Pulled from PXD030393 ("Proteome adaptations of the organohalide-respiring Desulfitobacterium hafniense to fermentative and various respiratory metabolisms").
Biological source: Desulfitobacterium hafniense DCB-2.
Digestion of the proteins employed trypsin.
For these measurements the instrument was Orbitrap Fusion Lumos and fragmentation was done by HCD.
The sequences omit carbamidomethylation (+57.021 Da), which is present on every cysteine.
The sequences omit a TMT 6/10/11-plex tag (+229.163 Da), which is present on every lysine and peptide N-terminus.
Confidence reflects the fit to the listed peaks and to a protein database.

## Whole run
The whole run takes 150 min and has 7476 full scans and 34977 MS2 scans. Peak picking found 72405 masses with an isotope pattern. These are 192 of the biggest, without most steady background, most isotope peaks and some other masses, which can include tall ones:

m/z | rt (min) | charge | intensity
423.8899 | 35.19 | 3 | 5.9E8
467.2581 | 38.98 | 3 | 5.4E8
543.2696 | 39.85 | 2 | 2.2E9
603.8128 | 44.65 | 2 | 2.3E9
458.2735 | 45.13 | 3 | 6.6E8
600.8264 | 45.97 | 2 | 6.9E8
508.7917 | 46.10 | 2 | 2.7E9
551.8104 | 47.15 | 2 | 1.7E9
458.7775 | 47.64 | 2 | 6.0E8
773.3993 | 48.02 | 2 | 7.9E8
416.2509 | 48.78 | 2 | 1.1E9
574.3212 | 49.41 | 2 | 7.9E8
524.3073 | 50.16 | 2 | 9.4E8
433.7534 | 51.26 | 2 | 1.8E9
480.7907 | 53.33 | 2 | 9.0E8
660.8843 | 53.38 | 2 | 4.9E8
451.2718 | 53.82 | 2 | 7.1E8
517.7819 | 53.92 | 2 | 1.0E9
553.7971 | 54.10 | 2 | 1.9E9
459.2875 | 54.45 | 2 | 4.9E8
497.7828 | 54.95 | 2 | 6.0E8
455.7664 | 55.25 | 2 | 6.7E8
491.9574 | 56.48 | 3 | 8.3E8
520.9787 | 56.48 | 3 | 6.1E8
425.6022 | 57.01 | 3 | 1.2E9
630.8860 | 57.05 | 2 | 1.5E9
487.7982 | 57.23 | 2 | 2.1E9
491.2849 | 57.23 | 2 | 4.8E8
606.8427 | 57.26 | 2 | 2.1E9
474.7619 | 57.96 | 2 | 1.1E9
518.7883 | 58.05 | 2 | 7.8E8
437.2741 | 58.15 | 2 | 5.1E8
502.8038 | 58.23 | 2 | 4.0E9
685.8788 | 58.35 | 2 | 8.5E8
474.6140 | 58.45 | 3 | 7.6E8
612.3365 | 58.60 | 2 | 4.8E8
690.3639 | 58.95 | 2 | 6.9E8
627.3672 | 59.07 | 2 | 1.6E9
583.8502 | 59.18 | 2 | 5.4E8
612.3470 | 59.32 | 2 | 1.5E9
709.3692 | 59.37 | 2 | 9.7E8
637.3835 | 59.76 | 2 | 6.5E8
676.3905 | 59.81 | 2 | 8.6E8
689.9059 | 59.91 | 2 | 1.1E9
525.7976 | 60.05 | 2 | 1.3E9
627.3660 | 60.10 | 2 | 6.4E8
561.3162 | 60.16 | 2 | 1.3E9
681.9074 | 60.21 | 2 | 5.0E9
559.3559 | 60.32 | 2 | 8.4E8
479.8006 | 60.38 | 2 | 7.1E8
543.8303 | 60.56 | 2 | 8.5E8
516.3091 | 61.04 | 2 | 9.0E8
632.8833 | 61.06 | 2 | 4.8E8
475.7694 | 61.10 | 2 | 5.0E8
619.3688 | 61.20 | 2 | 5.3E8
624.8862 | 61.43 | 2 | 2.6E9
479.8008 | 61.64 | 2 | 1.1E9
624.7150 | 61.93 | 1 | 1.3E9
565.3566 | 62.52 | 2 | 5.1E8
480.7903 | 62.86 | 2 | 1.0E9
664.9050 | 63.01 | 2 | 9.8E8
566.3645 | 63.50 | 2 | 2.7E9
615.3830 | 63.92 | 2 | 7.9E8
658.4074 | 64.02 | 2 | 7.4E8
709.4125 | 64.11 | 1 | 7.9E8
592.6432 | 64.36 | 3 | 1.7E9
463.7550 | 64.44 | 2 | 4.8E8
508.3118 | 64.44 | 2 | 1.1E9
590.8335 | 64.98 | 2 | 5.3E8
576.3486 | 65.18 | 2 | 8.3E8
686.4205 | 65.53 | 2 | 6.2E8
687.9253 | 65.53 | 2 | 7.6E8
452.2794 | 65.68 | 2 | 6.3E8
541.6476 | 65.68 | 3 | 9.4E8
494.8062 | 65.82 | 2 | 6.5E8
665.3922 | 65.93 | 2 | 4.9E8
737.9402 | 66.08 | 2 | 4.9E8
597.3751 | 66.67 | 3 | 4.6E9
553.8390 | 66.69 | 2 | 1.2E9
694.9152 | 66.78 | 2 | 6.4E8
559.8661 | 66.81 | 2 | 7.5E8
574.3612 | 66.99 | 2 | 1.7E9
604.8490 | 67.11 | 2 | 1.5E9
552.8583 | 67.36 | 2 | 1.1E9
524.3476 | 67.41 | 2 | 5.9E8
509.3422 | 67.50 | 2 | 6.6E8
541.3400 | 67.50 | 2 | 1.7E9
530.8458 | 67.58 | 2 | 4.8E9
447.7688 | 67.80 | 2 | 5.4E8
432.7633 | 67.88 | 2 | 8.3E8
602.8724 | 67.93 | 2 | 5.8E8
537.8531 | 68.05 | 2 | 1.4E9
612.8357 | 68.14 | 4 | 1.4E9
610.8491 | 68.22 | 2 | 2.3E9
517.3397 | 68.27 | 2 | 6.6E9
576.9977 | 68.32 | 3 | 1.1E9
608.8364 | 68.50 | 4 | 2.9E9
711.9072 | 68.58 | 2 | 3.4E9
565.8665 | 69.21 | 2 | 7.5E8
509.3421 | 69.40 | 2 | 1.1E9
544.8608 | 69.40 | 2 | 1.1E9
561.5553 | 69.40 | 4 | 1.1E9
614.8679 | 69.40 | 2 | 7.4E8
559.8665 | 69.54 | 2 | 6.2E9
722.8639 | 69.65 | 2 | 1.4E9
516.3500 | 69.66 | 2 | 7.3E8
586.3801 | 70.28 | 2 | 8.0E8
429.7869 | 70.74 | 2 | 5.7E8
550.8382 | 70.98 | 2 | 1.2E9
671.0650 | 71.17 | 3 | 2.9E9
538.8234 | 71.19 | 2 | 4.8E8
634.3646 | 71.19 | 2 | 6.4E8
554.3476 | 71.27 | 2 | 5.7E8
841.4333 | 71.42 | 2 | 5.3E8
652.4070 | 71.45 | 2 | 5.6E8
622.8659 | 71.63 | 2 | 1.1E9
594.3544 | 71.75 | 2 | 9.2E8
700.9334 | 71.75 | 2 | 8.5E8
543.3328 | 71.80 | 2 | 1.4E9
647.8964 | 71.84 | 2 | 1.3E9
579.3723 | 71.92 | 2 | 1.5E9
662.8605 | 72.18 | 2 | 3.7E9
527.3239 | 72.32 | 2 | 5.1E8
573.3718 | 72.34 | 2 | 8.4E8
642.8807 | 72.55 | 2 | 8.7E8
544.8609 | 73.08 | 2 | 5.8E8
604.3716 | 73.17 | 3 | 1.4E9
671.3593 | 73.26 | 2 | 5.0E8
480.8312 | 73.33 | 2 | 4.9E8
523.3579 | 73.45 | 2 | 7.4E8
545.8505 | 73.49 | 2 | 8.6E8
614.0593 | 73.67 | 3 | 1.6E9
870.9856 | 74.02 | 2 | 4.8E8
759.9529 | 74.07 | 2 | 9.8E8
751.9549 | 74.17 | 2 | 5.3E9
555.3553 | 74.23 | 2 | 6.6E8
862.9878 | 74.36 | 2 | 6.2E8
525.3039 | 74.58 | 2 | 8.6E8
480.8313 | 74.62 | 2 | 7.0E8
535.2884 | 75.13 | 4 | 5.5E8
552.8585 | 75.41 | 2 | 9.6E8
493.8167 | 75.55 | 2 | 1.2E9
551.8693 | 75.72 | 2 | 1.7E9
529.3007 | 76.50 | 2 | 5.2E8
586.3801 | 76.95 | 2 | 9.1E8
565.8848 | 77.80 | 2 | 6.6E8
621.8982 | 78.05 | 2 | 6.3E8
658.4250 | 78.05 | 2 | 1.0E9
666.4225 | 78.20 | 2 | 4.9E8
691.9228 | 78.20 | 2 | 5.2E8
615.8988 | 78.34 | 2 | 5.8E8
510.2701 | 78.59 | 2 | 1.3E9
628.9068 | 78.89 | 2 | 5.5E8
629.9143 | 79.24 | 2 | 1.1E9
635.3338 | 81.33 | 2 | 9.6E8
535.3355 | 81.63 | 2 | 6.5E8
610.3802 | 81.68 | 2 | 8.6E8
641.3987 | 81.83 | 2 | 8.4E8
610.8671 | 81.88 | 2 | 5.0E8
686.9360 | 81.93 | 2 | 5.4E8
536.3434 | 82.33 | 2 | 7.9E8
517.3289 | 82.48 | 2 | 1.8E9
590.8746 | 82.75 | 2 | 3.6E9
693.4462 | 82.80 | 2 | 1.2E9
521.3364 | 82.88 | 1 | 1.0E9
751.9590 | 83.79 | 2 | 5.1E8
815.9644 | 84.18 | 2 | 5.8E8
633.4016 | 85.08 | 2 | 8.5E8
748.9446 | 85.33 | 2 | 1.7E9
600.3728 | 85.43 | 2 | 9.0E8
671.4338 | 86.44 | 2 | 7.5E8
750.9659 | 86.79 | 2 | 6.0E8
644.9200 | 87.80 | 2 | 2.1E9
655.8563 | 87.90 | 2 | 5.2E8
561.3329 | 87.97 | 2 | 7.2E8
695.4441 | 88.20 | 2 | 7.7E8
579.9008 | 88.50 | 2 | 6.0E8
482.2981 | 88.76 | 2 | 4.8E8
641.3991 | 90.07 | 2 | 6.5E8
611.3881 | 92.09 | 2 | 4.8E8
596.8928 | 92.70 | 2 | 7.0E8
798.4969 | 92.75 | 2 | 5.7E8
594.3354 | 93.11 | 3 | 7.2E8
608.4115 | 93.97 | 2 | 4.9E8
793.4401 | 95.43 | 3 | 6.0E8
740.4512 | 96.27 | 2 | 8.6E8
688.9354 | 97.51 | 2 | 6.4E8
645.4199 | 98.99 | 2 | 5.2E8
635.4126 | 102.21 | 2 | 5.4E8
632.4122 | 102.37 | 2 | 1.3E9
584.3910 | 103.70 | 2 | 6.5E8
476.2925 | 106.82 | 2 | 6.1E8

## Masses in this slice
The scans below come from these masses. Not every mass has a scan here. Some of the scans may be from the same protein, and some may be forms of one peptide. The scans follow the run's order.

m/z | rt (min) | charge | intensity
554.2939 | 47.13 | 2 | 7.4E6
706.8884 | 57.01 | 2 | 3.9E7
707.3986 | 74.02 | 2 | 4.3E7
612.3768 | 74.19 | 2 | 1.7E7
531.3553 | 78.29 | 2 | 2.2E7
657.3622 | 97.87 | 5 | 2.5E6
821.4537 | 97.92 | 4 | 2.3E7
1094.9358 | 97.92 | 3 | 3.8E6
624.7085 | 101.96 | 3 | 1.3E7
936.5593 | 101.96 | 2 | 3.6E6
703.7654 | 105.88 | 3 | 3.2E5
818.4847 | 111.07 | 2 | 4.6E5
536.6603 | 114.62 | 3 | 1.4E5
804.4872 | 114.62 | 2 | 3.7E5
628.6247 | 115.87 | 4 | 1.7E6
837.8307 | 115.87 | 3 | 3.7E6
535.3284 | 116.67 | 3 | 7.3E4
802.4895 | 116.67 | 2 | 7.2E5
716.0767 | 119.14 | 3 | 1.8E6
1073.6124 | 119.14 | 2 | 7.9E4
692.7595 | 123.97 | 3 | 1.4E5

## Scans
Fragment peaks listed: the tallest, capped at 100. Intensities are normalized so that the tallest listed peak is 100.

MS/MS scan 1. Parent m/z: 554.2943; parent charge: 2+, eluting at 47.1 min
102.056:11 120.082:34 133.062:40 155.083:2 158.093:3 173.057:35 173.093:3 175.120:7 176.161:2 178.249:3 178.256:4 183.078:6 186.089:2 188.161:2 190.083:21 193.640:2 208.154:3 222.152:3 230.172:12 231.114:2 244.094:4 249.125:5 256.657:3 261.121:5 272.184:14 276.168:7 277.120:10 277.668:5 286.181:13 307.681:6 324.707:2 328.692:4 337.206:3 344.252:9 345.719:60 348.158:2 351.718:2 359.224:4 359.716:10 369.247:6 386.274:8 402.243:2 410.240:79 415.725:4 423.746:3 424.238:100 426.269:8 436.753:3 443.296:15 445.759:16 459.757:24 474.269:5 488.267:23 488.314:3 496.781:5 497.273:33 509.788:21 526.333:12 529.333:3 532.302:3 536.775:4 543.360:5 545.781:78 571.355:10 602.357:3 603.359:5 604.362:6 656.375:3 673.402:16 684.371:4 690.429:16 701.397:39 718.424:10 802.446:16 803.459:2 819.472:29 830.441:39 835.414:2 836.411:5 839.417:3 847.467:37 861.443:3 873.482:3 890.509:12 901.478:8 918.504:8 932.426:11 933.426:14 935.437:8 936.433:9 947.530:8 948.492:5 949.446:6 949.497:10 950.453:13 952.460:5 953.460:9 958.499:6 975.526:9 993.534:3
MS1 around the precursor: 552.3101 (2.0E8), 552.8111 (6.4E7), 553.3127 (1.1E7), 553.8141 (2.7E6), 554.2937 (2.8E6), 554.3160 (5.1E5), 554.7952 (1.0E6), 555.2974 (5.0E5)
Ions assigned: imm(E) (102.056), imm(F) (120.082), y1 (133.062), internal-GQ-CO (158.093), y2-NH3 (173.057), internal-GQ (186.089), y2 (190.083), tag ion (230.172), y3-NH3 (244.094), internal-FE-CO (249.125), y3 (261.121), internal-FE (277.120), internal-FEA (348.158), b4++ (359.716), b1 (386.274), b5-NH3++ (415.725), b5++ (424.238), b2-NH3 (426.269), b2 (443.296), b6++ (459.757), b7++ (488.267), a3 (543.360), p-NH3++ (545.781), b3 (571.355), a4 (690.429), b4-NH3 (701.397), b4 (718.424), a5 (819.472), b5-NH3 (830.441), b5 (847.467), a6 (890.509), b6-NH3 (901.478), b6 (918.504), a7 (947.530), b7-NH3 (958.499), b7 (975.526)
Match: RGQFEAGN [99%]

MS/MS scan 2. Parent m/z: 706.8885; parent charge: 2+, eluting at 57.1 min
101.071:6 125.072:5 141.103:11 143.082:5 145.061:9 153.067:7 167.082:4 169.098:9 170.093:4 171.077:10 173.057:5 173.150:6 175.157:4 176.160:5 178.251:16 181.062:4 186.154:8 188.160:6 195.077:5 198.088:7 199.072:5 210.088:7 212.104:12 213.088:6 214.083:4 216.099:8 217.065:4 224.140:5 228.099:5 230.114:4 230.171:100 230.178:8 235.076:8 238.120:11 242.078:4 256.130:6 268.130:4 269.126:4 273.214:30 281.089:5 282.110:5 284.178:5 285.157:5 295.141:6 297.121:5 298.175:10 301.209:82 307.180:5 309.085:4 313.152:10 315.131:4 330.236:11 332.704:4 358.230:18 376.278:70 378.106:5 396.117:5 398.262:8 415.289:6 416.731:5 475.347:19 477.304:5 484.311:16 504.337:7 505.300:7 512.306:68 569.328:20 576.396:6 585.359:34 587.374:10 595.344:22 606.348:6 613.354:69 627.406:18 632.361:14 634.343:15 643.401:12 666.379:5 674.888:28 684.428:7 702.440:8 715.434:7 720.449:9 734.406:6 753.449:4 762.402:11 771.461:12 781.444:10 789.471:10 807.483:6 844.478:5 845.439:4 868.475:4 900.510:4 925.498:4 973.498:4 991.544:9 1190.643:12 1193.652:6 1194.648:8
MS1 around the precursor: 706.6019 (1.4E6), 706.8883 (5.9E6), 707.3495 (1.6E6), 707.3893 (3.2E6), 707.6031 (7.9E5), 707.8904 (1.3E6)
Ions assigned: imm(Q) (101.071), tag ion (230.171), a1 (330.236), b1 (358.230), y1 (376.278), a2 (477.304), y2 (504.337), b2 (505.300), y3-CH4SO (587.374), a3 (606.348), b3 (634.343), p-CH4SO++ (674.888), y4-CH4SO (715.434), a4 (734.406), b4 (762.402), y5-CH4SO (844.478), b5-CH4SO (845.439), b6-CH4SO (973.498), y6-CH4SO (991.544)
Match: QFEQM[+15.9949]QK [90%]

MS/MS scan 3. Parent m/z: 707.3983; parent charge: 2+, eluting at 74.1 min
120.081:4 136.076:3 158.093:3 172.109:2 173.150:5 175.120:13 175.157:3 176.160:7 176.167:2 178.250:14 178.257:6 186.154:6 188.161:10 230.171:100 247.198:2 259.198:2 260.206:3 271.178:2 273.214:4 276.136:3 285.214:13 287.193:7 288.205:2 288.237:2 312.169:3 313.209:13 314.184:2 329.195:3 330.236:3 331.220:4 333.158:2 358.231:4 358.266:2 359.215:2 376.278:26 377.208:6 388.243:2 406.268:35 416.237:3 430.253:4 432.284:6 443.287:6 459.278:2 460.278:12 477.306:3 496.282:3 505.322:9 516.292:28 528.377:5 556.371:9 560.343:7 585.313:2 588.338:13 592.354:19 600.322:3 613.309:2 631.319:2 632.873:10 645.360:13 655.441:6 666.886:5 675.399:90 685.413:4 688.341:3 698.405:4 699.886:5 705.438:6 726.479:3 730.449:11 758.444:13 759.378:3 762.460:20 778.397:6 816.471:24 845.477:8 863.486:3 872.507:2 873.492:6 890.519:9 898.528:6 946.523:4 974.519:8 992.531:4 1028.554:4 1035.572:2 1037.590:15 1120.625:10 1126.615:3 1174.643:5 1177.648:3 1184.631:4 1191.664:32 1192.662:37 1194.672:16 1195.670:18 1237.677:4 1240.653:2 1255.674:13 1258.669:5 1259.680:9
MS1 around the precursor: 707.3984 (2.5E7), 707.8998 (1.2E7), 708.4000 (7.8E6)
Ions assigned: imm(F) (120.081), tag ion (230.171), y1-H2O (358.266), y1 (376.278), b1 (377.208), b2-CH4SO (460.278), a2 (496.282), y2 (505.322), b3-CH4SO (588.338), y3 (592.354), b4-CH4SO (645.360), p-CH4SO++ (675.399), y4 (705.438), b5-CH4SO (758.444), y5 (762.460), b6-CH4SO (845.477), y6-H2O (872.507), y6-NH3 (873.492), y6 (890.519), b7-CH4SO (974.519), y7 (1037.590)
Match: M[+15.9949]FQGLSEK [90%]

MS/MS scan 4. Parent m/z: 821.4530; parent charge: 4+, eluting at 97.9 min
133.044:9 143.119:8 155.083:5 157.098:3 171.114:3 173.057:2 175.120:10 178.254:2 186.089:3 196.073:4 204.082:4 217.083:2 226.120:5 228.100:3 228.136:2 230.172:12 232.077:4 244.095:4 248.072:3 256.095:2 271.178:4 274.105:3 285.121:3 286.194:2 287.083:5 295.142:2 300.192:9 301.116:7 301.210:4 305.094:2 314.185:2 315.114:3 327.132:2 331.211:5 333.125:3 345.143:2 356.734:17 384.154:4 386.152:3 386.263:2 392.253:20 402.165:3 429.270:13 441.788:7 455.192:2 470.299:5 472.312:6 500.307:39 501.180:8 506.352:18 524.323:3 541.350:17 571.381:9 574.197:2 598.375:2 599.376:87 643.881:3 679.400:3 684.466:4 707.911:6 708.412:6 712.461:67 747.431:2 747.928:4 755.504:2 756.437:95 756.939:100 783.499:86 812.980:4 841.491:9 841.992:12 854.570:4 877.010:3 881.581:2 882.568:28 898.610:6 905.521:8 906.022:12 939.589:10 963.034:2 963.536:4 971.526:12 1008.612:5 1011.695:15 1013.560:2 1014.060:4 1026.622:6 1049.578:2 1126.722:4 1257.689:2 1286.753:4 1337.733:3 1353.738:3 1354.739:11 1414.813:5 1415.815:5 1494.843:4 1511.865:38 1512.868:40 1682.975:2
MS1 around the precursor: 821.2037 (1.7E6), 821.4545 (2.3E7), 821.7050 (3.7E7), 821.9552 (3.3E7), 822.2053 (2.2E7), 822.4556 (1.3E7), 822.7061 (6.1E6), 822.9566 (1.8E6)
Ions assigned: imm(C(cam)) (133.044), internal-AV-CO (143.119), internal-PG (155.083), internal-VG (157.098), internal-AV (171.114), internal-DG (173.057), y1 (175.120), internal-GAG (186.089), internal-CA-CO (204.082), internal-TD (217.083), internal-PGA (226.120), internal-AVG (228.136), tag ion (230.172), internal-CA (232.077), internal-DGA (244.095), internal-SC (248.072), internal-TDG-H2O (256.095), y5++ (271.178), internal-TDG (274.105), internal-GSC-H2O (287.083), internal-DGAG (301.116), b1 (301.210), internal-GSC (305.094), y3-NH3 (314.185), internal-CAT-H2O (315.114), y3 (331.211), internal-CAT (333.125), internal-ATDG (345.143), internal-PGAC (386.152), b2 (429.270), a3 (472.312), b3 (500.307), internal-PGACD (501.180), y7++ (506.352), y5-NH3 (524.323), y5 (541.350), a4 (571.381), b4 (599.376), y9++ (643.881), y10++ (679.400), a5 (684.466), y11++ (707.911), y11++ isotope (708.412), b5 (712.461), y12-H2O++ (747.431), y12-NH3++ (747.928), a6 (755.504), y12++ (756.437), y12++ isotope (756.939), b6 (783.499), y13++ (812.980), y14++ (841.491), y14++ isotope (841.992), a7 (854.570), y15++ (877.010), y6-NH3 (881.581), b7 (882.568), y6 (898.610), y16++ (905.521), y16++ isotope (906.022), b8 (939.589), y17++ (963.034), y17++ isotope (963.536), b9-H2O (1008.612), y7 (1011.695), y18++ (1013.560), y18++ isotope (1014.060), b9 (1026.622), y8 (1126.722), b11 (1257.689), y9 (1286.753), y11 (1414.813), y11 isotope (1415.815), y12-NH3 (1494.843), y12 (1511.865), y12 isotope (1512.868)
Match: AQAVIAVGSCATDGAGIPGACDIKPIGVR [99%]

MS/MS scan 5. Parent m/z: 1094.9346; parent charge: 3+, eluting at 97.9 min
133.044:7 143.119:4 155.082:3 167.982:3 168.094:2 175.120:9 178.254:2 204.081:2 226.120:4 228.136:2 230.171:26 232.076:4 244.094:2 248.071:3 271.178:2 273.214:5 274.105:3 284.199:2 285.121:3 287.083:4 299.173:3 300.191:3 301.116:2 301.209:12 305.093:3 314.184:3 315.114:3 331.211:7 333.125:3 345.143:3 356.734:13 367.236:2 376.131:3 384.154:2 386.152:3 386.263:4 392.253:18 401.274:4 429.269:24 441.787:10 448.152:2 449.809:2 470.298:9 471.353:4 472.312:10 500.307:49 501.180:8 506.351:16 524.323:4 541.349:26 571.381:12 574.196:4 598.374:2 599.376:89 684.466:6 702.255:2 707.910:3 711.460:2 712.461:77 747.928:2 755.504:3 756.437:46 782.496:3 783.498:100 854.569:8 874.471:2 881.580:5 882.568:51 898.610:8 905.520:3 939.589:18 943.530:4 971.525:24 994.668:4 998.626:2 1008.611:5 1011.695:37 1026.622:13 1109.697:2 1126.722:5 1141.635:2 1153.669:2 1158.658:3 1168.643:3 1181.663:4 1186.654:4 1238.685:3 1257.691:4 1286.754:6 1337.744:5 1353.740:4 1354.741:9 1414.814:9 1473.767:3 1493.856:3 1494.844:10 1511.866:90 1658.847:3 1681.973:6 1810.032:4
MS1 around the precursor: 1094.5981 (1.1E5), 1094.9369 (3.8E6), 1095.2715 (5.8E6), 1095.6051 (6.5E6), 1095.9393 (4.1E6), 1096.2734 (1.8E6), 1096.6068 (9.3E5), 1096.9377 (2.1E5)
The same neutral mass as scan 4, at another charge and at about the same time. Recurring here: scan 4's y7++, y8, y9, y11, y11++, y12, y12++ and y16++.
Ions assigned: imm(C(cam)) (133.044), internal-PG (155.082), y1 (175.120), internal-CA-CO (204.081), internal-PGA (226.120), internal-AVG (228.136), tag ion (230.171), internal-CA (232.076), internal-DGA (244.094), internal-SC (248.071), y5++ (271.178), a1 (273.214), internal-TDG (274.105), internal-AVI (284.199), internal-GSC-H2O (287.083), internal-QAV (299.173), internal-DGAG (301.116), b1 (301.209), internal-GSC (305.093), y3-NH3 (314.184), internal-CAT-H2O (315.114), y3 (331.211), internal-CAT (333.125), internal-ATDG (345.143), internal-PIGV (367.236), internal-GSCA (376.131), internal-PGAC (386.152), a2 (401.274), b2 (429.269), internal-CATD (448.152), y6++ (449.809), internal-IK (471.353), a3 (472.312), b3 (500.307), internal-PGACD (501.180), y7++ (506.351), y5-NH3 (524.323), y5 (541.349), a4 (571.381), b4 (599.376), a5 (684.466), y11++ (707.910), b5 (712.461), y12-NH3++ (747.928), a6 (755.504), y12++ (756.437), b6 (783.498), a7 (854.569), y6-NH3 (881.580), b7 (882.568), y6 (898.610), y16++ (905.520), b8 (939.589), y7-NH3 (994.668), a9 (998.626), b9-H2O (1008.611), y7 (1011.695), b9 (1026.622), y8-NH3 (1109.697), y8 (1126.722), a10 (1158.658), b10-H2O (1168.643), b10 (1186.654), b11 (1257.691), y9 (1286.754), y11 (1414.814), b13 (1473.767), y12-H2O (1493.856), y12-NH3 (1494.844), y12 (1511.866), b16 (1658.847), y14 (1681.973), y16 (1810.032)
Match: AQAVIAVGSCATDGAGIPGACDIKPIGVR [99%]

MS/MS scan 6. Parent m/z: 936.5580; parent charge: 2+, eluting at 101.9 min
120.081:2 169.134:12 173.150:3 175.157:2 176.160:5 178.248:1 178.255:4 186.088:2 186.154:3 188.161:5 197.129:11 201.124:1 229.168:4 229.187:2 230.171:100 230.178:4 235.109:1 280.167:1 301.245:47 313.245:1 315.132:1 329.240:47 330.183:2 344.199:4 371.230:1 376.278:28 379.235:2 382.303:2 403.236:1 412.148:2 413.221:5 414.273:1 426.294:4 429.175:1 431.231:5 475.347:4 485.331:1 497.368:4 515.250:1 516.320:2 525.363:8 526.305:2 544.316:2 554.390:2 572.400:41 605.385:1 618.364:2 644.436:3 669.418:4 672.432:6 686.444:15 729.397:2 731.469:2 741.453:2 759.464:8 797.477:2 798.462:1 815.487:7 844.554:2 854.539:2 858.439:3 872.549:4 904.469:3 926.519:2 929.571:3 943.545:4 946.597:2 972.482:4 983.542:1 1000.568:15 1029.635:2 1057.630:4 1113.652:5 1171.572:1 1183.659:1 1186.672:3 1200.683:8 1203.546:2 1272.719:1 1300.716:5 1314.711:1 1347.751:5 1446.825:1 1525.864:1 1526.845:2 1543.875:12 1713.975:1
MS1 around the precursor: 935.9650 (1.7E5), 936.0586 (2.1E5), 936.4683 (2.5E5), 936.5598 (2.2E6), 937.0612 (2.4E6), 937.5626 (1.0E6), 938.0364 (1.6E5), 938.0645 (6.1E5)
Ions assigned: imm(F) (120.081), internal-PV-CO (169.134), internal-GQ (186.088), internal-PV (197.129), internal-SL (201.124), tag ion (230.171), internal-FS (235.109), a1 (301.245), internal-GQE (315.132), b1 (329.240), internal-PVF (344.199), y1 (376.278), b2 (426.294), internal-GQEN (429.175), internal-PVFS (431.231), y2 (475.347), a3 (497.368), b3 (525.363), internal-PVFSL (544.316), y3-H2O (554.390), y3 (572.400), a4 (644.436), y4-NH3 (669.418), b4 (672.432), y4 (686.444), a5 (731.469), b5-H2O (741.453), b5 (759.464), y5-H2O (797.477), y5-NH3 (798.462), y5 (815.487), a6 (844.554), b6-H2O (854.539), b6 (872.549), y6-NH3 (926.519), b7 (929.571), y6 (943.545), y7-NH3 (983.542), y7 (1000.568), a8 (1029.635), b8 (1057.630), y8 (1113.652), y9-NH3 (1183.659), b9 (1186.672), y9 (1200.683), a10 (1272.719), b10 (1300.716), y10 (1347.751), y11 (1446.825), y12-H2O (1525.864), y12-NH3 (1526.845), y12 (1543.875)
Match: VPVFSLGQENPVK [99%]

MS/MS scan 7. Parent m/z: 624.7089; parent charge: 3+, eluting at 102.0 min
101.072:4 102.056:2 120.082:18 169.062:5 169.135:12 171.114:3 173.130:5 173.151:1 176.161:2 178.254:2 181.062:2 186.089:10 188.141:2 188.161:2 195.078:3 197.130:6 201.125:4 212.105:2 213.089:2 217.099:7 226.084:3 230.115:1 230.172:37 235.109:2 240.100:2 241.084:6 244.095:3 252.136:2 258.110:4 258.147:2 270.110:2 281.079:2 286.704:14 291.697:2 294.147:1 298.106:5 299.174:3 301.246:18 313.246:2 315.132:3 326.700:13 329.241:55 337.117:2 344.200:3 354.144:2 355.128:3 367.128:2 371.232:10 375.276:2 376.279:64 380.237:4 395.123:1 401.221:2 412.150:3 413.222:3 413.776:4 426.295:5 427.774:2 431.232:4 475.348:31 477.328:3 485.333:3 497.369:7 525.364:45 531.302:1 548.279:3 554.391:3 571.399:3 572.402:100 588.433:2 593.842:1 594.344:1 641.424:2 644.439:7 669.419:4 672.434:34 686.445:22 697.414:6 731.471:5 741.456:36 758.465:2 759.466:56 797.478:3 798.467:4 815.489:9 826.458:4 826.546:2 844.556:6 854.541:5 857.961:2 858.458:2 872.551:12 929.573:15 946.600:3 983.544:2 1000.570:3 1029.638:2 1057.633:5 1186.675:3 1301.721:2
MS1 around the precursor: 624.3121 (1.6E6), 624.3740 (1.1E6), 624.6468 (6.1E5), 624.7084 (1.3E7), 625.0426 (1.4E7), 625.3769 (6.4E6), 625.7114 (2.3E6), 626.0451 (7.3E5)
The same neutral mass as scan 6, in a different charge state and at about the same time. Shared peaks include scan 6's b8, b9, y1, y2, y3, y4, y5 and y7.
Ions assigned: imm(Q) (101.072), imm(E) (102.056), imm(F) (120.082), internal-PV-CO (169.135), internal-LG (171.114), internal-SL-CO (173.130), internal-GQ (186.089), internal-PV (197.130), internal-SL (201.125), internal-NP (212.105), internal-FS-H2O (217.099), internal-EN-H2O (226.084), internal-QE-CO (230.115), tag ion (230.172), internal-FS (235.109), internal-QE-H2O (240.100), internal-EN (244.095), internal-QE (258.110), internal-SLG (258.147), y3++ (286.704), internal-LGQ (299.174), a1 (301.246), internal-GQE (315.132), b1 (329.241), internal-PVF (344.200), y1 (376.279), b2 (426.295), internal-PVFS (431.232), y2 (475.348), a3 (497.369), b3 (525.364), y3-H2O (554.391), y3 (572.402), a4 (644.439), y4-NH3 (669.419), b4 (672.434), y4 (686.445), a5 (731.471), b5-H2O (741.456), b5 (759.466), y5-H2O (797.478), y5-NH3 (798.467), y5 (815.489), a6 (844.556), b6-H2O (854.541), b6 (872.551), b7 (929.573), y7-NH3 (983.544), y7 (1000.570), a8 (1029.638), b8 (1057.633), b9 (1186.675)
Match: VPVFSLGQENPVK [99%]

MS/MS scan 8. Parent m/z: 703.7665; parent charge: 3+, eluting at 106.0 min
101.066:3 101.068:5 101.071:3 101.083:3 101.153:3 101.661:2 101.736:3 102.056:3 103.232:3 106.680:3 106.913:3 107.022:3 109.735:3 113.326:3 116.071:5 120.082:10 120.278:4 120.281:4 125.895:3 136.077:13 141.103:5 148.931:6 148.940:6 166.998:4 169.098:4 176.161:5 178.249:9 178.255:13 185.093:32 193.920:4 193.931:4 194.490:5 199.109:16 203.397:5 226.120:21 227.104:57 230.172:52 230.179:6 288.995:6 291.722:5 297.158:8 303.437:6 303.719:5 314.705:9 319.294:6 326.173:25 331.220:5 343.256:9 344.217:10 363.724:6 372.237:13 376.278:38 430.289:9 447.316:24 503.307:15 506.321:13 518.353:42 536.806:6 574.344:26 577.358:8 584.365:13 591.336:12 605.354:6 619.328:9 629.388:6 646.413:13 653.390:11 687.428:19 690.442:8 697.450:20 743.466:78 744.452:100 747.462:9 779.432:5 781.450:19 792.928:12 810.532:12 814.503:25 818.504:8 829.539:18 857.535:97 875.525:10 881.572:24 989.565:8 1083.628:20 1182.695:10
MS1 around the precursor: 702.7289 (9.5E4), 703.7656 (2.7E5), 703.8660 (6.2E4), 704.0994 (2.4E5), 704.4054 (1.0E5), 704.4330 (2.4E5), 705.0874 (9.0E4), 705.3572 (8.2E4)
Ions assigned: imm(Q) (101.071), imm(E) (102.056), internal-AP-CO (141.103), internal-AP (169.098), internal-PE-CO (199.109), internal-PQ (226.120), internal-PE (227.104), tag ion (230.172), internal-APQ (297.158), internal-PEV (326.173), b1 (331.220), y5-NH3++ (363.724), y5++ (372.237), y1 (376.278), y2-NH3 (430.289), y2 (447.316), b3 (503.307), y3 (518.353), b4 (574.344), y4-NH3 (629.388), y4 (646.413), b5 (687.428), y5 (743.466), b6 (744.452), y6 (814.503), a7 (829.539), b7 (857.535), b9 (1083.628), b10 (1182.695)
Match: TTAALGLPEVLAPQAAK [99%]

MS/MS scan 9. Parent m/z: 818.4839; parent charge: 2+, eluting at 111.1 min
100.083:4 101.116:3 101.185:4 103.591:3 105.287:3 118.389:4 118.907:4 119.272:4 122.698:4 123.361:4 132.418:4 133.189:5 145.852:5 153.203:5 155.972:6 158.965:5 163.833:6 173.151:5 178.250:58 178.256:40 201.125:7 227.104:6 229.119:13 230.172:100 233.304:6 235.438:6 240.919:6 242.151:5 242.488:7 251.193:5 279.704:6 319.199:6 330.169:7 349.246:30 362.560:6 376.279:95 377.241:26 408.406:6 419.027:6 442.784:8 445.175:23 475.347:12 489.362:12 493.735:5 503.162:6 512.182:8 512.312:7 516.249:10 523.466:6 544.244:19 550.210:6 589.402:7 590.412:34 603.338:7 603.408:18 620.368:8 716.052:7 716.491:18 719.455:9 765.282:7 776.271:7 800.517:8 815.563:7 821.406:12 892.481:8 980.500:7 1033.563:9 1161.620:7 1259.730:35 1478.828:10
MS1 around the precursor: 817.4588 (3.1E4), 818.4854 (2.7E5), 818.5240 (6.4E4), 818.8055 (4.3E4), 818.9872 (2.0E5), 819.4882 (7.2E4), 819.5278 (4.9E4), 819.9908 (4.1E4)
Ions assigned: tag ion (230.172), a1 (349.246), y1 (376.279), b1 (377.241), internal-PEW[+31.9898] (445.175), y2 (475.347), internal-PEW[+31.9898]V (544.244), b3 (603.338), y3 (603.408), y4 (716.491), y5 (815.563), b4 (821.406), b6 (1033.563), b7 (1161.620), y8 (1259.730)
Match: FPEW[+31.9898]VLQVK [90%]

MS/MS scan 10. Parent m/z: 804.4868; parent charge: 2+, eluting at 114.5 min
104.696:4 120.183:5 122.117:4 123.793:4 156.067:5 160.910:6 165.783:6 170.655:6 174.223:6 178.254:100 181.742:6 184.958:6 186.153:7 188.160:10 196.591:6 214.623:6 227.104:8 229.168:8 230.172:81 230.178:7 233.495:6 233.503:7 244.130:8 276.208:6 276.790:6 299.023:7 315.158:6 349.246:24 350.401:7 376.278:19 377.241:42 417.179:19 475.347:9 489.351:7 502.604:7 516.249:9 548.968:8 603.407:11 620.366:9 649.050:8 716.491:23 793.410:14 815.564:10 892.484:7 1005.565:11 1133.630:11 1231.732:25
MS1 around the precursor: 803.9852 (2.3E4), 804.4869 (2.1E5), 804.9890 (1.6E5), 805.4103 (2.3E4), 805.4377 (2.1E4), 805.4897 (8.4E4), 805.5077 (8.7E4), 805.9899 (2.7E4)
Relative to scan 9, this peptide measures about 27.99 Da lighter. Shared peaks include that scan's b1, y1, y2, y3, y4 and y5. Moved by the same mass: that scan's b4 to 793.410, b6 to 1005.565, b7 to 1133.630, y8 to 1231.732.
Ions assigned: tag ion (230.172), a1 (349.246), y1 (376.278), b1 (377.241), internal-PEW[+3.9949] (417.179), y2 (475.347), internal-PEW[+3.9949]V (516.249), y3 (603.407), y4 (716.491), b4 (793.410), y5 (815.564), b5 (892.484), b6 (1005.565), b7 (1133.630), y8 (1231.732)
Match: FPEW[+3.9949]VLQVK [85%]

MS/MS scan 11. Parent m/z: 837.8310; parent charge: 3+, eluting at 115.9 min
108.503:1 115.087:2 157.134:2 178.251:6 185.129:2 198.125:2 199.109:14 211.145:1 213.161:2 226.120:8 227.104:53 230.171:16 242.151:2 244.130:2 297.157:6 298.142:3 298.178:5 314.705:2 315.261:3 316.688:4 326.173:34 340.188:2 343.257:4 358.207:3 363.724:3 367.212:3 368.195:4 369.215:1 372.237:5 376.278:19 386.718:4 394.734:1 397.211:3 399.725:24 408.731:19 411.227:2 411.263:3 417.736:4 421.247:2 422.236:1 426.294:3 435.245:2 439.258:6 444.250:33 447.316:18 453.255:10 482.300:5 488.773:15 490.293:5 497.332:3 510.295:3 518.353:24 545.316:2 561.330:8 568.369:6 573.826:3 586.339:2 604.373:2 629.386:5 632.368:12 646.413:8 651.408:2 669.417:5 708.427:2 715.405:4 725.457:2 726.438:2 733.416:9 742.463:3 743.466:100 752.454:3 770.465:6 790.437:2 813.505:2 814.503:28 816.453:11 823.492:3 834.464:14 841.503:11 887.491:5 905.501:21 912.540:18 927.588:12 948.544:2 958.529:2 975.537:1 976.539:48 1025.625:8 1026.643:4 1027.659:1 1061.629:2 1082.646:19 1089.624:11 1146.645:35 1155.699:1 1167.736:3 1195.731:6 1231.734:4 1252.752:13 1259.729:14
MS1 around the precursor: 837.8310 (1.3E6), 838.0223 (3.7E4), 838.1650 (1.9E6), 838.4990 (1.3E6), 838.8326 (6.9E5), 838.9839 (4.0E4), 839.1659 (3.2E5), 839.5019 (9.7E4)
Against scan 8, the neutral mass is about 402.19 Da heavier. Shared peaks include scan 8's y1, y2, y3, y4, y5, y5++ and y6. Moved by the same mass: scan 8's b1 to 733.416 (b5 here), b3 to 905.501 (b7 here), b4 to 976.539 (b8 here), b5 to 1089.624 (b9 here), b6 to 1146.645 (b10 here).
Ions assigned: internal-AL-CO (157.134), internal-AL (185.129), internal-PQ-CO (198.125), internal-PE-CO (199.109), internal-LP (211.145), internal-VL (213.161), internal-PQ (226.120), internal-PE (227.104), tag ion (230.171), internal-ALG (242.151), internal-AAT (244.130), internal-APQ (297.157), a1 (315.261), internal-PEV (326.173), internal-LPE (340.188), b1 (343.257), y5-NH3++ (363.724), internal-APQA (368.195), y5++ (372.237), y1 (376.278), internal-GLPE (397.211), b2-CH4SO (426.294), internal-LPEV (439.258), y2 (447.316), b2 (490.293), b3-CH4SO (497.332), internal-PEVLA (510.295), y3 (518.353), b3 (561.330), b4-CH4SO (568.369), a4 (604.373), y4-NH3 (629.386), b4 (632.368), y4 (646.413), b5-CH4SO (669.417), b5-H2O (715.405), y5-NH3 (726.438), b5 (733.416), y5 (743.466), b6-CH4SO (770.465), y6 (814.503), b6-H2O (816.453), b6 (834.464), b7-CH4SO (841.503), b7-H2O (887.491), b7 (905.501), b8-CH4SO (912.540), y7 (927.588), a8 (948.544), b8-H2O (958.529), b8 (976.539), b9-CH4SO (1025.625), a9 (1061.629), b10-CH4SO (1082.646), b9 (1089.624), b10 (1146.645), y9 (1155.699), b11-CH4SO (1195.731), a11 (1231.734), y10 (1252.752), b11 (1259.729)
Match: LM[+15.9949]AATTAALGLPEVLAPQAAK [99%]

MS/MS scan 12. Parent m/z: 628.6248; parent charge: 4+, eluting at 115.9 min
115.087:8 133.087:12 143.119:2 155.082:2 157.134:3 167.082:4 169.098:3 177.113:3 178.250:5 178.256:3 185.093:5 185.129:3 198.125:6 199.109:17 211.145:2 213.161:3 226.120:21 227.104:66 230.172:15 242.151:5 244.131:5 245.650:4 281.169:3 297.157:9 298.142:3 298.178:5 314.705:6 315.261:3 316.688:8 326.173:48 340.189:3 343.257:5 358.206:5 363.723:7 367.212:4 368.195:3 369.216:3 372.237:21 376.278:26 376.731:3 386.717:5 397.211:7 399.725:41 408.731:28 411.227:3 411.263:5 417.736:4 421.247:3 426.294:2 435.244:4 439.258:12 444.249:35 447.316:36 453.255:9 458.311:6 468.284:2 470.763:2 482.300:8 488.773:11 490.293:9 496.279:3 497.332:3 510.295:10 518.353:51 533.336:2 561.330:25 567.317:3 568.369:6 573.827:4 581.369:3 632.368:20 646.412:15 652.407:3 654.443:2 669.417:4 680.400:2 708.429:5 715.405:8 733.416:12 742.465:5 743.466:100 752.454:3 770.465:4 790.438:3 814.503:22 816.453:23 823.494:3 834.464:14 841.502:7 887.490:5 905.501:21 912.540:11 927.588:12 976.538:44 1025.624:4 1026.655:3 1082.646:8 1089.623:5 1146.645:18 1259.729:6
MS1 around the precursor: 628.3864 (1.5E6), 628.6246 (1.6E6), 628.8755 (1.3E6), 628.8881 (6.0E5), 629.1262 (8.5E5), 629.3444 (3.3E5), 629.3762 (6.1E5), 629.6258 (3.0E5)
The same neutral mass as scan 11, in a different charge state and at about the same time. The peaks in common include scan 11's y1, y2, y3, y4, y5, y5++, y6 and y7.
Ions assigned: internal-AL-CO (157.134), internal-AP (169.098), internal-AL (185.129), internal-PQ-CO (198.125), internal-PE-CO (199.109), internal-LP (211.145), internal-VL (213.161), internal-PQ (226.120), internal-PE (227.104), tag ion (230.172), internal-ALG (242.151), internal-AAT (244.131), internal-APQ (297.157), a1 (315.261), internal-PEV (326.173), internal-LPE (340.189), b1 (343.257), y5-NH3++ (363.723), internal-APQA (368.195), y5++ (372.237), y1 (376.278), internal-GLPE (397.211), b2-CH4SO (426.294), internal-LPEV (439.258), y2 (447.316), b2 (490.293), b3-CH4SO (497.332), internal-PEVLA (510.295), y3 (518.353), a3 (533.336), b3 (561.330), b4-CH4SO (568.369), b4 (632.368), y4 (646.412), b5-CH4SO (669.417), b5-H2O (715.405), b5 (733.416), y5 (743.466), b6-CH4SO (770.465), y6 (814.503), b6-H2O (816.453), b6 (834.464), b7-CH4SO (841.502), b7-H2O (887.490), b7 (905.501), b8-CH4SO (912.540), y7 (927.588), b8 (976.538), b9-CH4SO (1025.624), y8 (1026.655), b10-CH4SO (1082.646), b9 (1089.623), b10 (1146.645), b11 (1259.729)
Match: LM[+15.9949]AATTAALGLPEVLAPQAAK [99%]

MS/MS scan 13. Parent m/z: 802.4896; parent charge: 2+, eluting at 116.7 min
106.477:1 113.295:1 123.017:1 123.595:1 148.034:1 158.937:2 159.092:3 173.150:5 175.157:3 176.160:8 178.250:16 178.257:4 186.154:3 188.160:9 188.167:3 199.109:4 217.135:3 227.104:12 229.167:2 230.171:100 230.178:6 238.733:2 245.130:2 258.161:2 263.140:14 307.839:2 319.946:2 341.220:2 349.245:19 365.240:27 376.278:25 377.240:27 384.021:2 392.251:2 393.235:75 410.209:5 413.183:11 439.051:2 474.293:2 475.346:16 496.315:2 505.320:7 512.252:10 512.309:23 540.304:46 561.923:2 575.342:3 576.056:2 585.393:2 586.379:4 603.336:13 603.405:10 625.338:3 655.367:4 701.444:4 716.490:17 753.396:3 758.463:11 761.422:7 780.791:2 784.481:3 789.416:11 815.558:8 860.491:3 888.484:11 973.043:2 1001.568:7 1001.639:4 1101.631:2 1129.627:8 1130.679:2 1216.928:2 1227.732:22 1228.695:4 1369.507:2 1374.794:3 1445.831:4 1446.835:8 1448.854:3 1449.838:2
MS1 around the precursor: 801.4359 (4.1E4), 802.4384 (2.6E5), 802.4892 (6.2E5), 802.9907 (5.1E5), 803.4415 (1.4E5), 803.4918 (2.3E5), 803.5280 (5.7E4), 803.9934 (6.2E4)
Against scan 10, this peptide measures about 3.99 Da lighter. Shared peaks include scan 10's b1, y1, y2, y3, y4 and y5. Moved by the same mass: that scan's b4 to 789.416, b5 to 888.484, b6 to 1001.568, b7 to 1129.627, y8 to 1227.732.
Ions assigned: imm(W) (159.092), tag ion (230.171), internal-VLQ (341.220), a1 (349.245), y1 (376.278), b1 (377.240), internal-PEW (413.183), b2 (474.293), y2 (475.346), internal-PEWV (512.252), a3 (575.342), y3-H2O (585.393), y3-NH3 (586.379), b3 (603.336), y3 (603.405), internal-PEWVL (625.338), y4 (716.490), internal-PEWVLQ (753.396), a4 (761.422), b4 (789.416), y5 (815.558), a5 (860.491), b5 (888.484), b6 (1001.568), y6 (1001.639), a7 (1101.631), b7 (1129.627), y7 (1130.679), y8 (1227.732), b8 (1228.695)
Match: FPEWVLQVK [99%]

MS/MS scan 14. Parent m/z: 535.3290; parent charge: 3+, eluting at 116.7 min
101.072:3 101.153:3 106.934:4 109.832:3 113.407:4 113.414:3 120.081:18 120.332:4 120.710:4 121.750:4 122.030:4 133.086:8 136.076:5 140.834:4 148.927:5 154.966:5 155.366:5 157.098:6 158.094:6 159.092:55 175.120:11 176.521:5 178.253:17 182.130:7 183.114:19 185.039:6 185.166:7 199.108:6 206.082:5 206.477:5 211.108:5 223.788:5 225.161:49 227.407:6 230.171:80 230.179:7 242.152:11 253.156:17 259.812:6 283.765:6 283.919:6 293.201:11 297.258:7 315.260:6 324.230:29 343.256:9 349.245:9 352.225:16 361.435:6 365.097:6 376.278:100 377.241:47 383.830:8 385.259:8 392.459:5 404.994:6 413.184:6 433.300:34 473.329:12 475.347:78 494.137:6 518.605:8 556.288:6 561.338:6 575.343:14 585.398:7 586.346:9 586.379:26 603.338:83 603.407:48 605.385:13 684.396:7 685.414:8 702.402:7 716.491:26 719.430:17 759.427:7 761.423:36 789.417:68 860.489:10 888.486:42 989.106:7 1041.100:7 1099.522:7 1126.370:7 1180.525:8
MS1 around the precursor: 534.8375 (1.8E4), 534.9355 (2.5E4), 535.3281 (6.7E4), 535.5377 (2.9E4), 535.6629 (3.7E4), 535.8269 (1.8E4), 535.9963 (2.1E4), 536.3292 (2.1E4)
Same neutral mass as scan 13, at another charge and at about the same time. Shared peaks include that scan's b1, b3, b4, b5, y1, y2, y3 and y4.
Ions assigned: imm(Q) (101.072), imm(F) (120.081), imm(W) (159.092), tag ion (230.171), internal-LQ (242.152), a1 (349.245), y1 (376.278), b1 (377.241), internal-PEW (413.184), y2 (475.347), a3 (575.343), y3-H2O (585.398), y3-NH3 (586.379), b3 (603.338), y3 (603.407), y4 (716.491), a4 (761.423), b4 (789.417), a5 (860.489), b5 (888.486)
Match: FPEWVLQVK [99%]

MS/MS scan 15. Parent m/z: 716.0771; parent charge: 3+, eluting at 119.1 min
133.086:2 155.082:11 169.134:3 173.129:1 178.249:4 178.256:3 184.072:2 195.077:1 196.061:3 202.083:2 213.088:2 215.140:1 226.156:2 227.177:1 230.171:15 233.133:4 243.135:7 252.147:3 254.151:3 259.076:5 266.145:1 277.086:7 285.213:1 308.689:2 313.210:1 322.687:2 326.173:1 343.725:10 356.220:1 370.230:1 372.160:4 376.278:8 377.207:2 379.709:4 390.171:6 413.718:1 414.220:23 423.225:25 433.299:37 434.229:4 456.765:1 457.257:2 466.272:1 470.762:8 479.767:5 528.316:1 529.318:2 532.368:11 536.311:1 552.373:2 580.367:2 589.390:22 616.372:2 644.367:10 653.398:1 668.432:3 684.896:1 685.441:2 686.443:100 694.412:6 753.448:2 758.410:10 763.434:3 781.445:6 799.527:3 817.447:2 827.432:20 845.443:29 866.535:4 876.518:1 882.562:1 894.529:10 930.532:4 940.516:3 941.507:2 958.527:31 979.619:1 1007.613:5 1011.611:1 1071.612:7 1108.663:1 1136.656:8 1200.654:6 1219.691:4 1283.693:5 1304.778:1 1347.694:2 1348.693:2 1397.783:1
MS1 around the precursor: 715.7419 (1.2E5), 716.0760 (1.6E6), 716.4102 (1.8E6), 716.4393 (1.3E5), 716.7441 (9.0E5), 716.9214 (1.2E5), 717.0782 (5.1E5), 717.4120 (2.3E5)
Ions assigned: internal-GP (155.082), internal-NS-H2O (184.072), internal-NS (202.083), internal-LE-CO (215.140), internal-LL (227.177), tag ion (230.171), internal-LE (243.135), internal-PGV (254.151), internal-EM[+15.9949]-H2O (259.076), internal-EM[+15.9949] (277.086), y5++ (343.725), internal-LLE (356.220), b2-CH4SO (370.230), internal-LEM[+15.9949]-H2O (372.160), y1 (376.278), b1 (377.207), internal-LEM[+15.9949] (390.171), y2 (433.299), b2 (434.229), y3 (532.368), b4-CH4SO (580.367), y4 (589.390), a4 (616.372), b4 (644.367), y5 (686.443), b5-CH4SO (694.412), b5 (758.410), b6-CH4SO (781.445), y6 (799.527), a6 (817.447), b6-H2O (827.432), b6 (845.443), y7-CH4SO (882.562), b7-CH4SO (894.529), a7 (930.532), b7-H2O (940.516), b7-NH3 (941.507), b7 (958.527), b8-CH4SO (1007.613), y8-CH4SO (1011.611), b8 (1071.612), b9-CH4SO (1136.656), b9 (1200.654), b10-CH4SO (1283.693), b10 (1347.694), b10 isotope (1348.693)
Match: M[+15.9949]GPLNSLLEM[+15.9949]IPGVGK [99%]

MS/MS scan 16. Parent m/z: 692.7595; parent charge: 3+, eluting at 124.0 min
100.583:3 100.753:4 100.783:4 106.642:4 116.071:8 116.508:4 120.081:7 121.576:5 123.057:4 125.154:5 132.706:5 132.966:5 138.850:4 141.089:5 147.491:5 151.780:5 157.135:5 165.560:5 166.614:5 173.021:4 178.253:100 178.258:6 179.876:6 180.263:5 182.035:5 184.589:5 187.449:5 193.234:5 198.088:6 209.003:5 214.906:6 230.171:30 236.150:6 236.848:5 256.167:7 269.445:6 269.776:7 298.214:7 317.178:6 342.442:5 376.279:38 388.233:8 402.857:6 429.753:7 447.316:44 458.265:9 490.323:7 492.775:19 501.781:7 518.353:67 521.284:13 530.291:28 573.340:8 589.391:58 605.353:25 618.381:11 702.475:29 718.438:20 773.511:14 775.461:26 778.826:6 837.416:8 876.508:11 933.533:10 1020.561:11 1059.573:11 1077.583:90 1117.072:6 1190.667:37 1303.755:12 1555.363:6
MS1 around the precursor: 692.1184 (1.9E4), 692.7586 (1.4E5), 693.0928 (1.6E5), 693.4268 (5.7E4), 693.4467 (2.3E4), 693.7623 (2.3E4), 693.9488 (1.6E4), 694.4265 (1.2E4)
Ions assigned: imm(F) (120.081), tag ion (230.171), internal-AIA (256.167), internal-ILA (298.214), y1 (376.279), y2 (447.316), b2 (490.323), y3 (518.353), y4 (589.391), b3 (605.353), y5 (702.475), b4 (718.438), y6 (773.511), b5 (775.461), b6 (876.508), b7 (933.533), b8 (1020.561), b9-H2O (1059.573), b9 (1077.583), b10 (1190.667), b11 (1303.755)
Match: IFDLGTGSGILAIAAAK [99%]

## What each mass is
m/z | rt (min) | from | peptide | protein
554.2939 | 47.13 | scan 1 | RGQFEAGN | Hydrogenase (NiFe) small subunit HydA (B8FWF7)
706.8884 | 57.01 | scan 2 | QFEQM[+15.9949]QK | ffh
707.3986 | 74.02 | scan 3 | M[+15.9949]FQGLSEK | ffh
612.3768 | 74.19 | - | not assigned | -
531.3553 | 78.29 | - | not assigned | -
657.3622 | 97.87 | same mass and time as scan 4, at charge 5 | AQAVIAVGSCATDGAGIPGACDIKPIGVR | Hydrogenase (NiFe) small subunit HydA (B8FWF7)
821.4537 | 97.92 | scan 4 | AQAVIAVGSCATDGAGIPGACDIKPIGVR | Hydrogenase (NiFe) small subunit HydA (B8FWF7)
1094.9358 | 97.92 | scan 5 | AQAVIAVGSCATDGAGIPGACDIKPIGVR | Hydrogenase (NiFe) small subunit HydA (B8FWF7)
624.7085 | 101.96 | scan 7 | VPVFSLGQENPVK | ffh
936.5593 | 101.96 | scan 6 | VPVFSLGQENPVK | ffh
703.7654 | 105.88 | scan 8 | TTAALGLPEVLAPQAAK | Hydrogenase (NiFe) small subunit HydA (B8FWF7)
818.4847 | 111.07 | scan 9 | FPEW[+31.9898]VLQVK | prmA
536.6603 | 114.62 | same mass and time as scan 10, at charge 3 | FPEW[+3.9949]VLQVK | prmA
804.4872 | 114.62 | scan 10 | FPEW[+3.9949]VLQVK | prmA
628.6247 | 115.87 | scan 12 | LM[+15.9949]AATTAALGLPEVLAPQAAK | Hydrogenase (NiFe) small subunit HydA (B8FWF7)
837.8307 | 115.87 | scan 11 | LM[+15.9949]AATTAALGLPEVLAPQAAK | Hydrogenase (NiFe) small subunit HydA (B8FWF7)
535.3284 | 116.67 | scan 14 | FPEWVLQVK | prmA
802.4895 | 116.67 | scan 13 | FPEWVLQVK | prmA
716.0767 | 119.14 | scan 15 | M[+15.9949]GPLNSLLEM[+15.9949]IPGVGK | ffh
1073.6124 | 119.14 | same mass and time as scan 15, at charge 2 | M[+15.9949]GPLNSLLEM[+15.9949]IPGVGK | ffh
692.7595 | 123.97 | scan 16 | IFDLGTGSGILAIAAAK | prmA

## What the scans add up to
- Scans 1, 4, 5, 8, 11 and 12: 4 peptides of Hydrogenase (NiFe) small subunit HydA (Dhaf_2743, B8FWF7). These scans cover residues 20-40, 146-174 and 236-243 of its 362 residues.
- Scans 2, 3, 6, 7 and 15: 4 peptides of Signal recognition particle protein (ffh, B8FRL7). These scans cover residues 1-8, 156-168, 341-356 and 414-420 of its 453 residues.
- Scans 9, 10, 13, 14 and 16: 2 peptides of Ribosomal protein L11 methyltransferase (prmA, B8FUN2). These scans cover residues 91-99 and 176-192 of its 312 residues.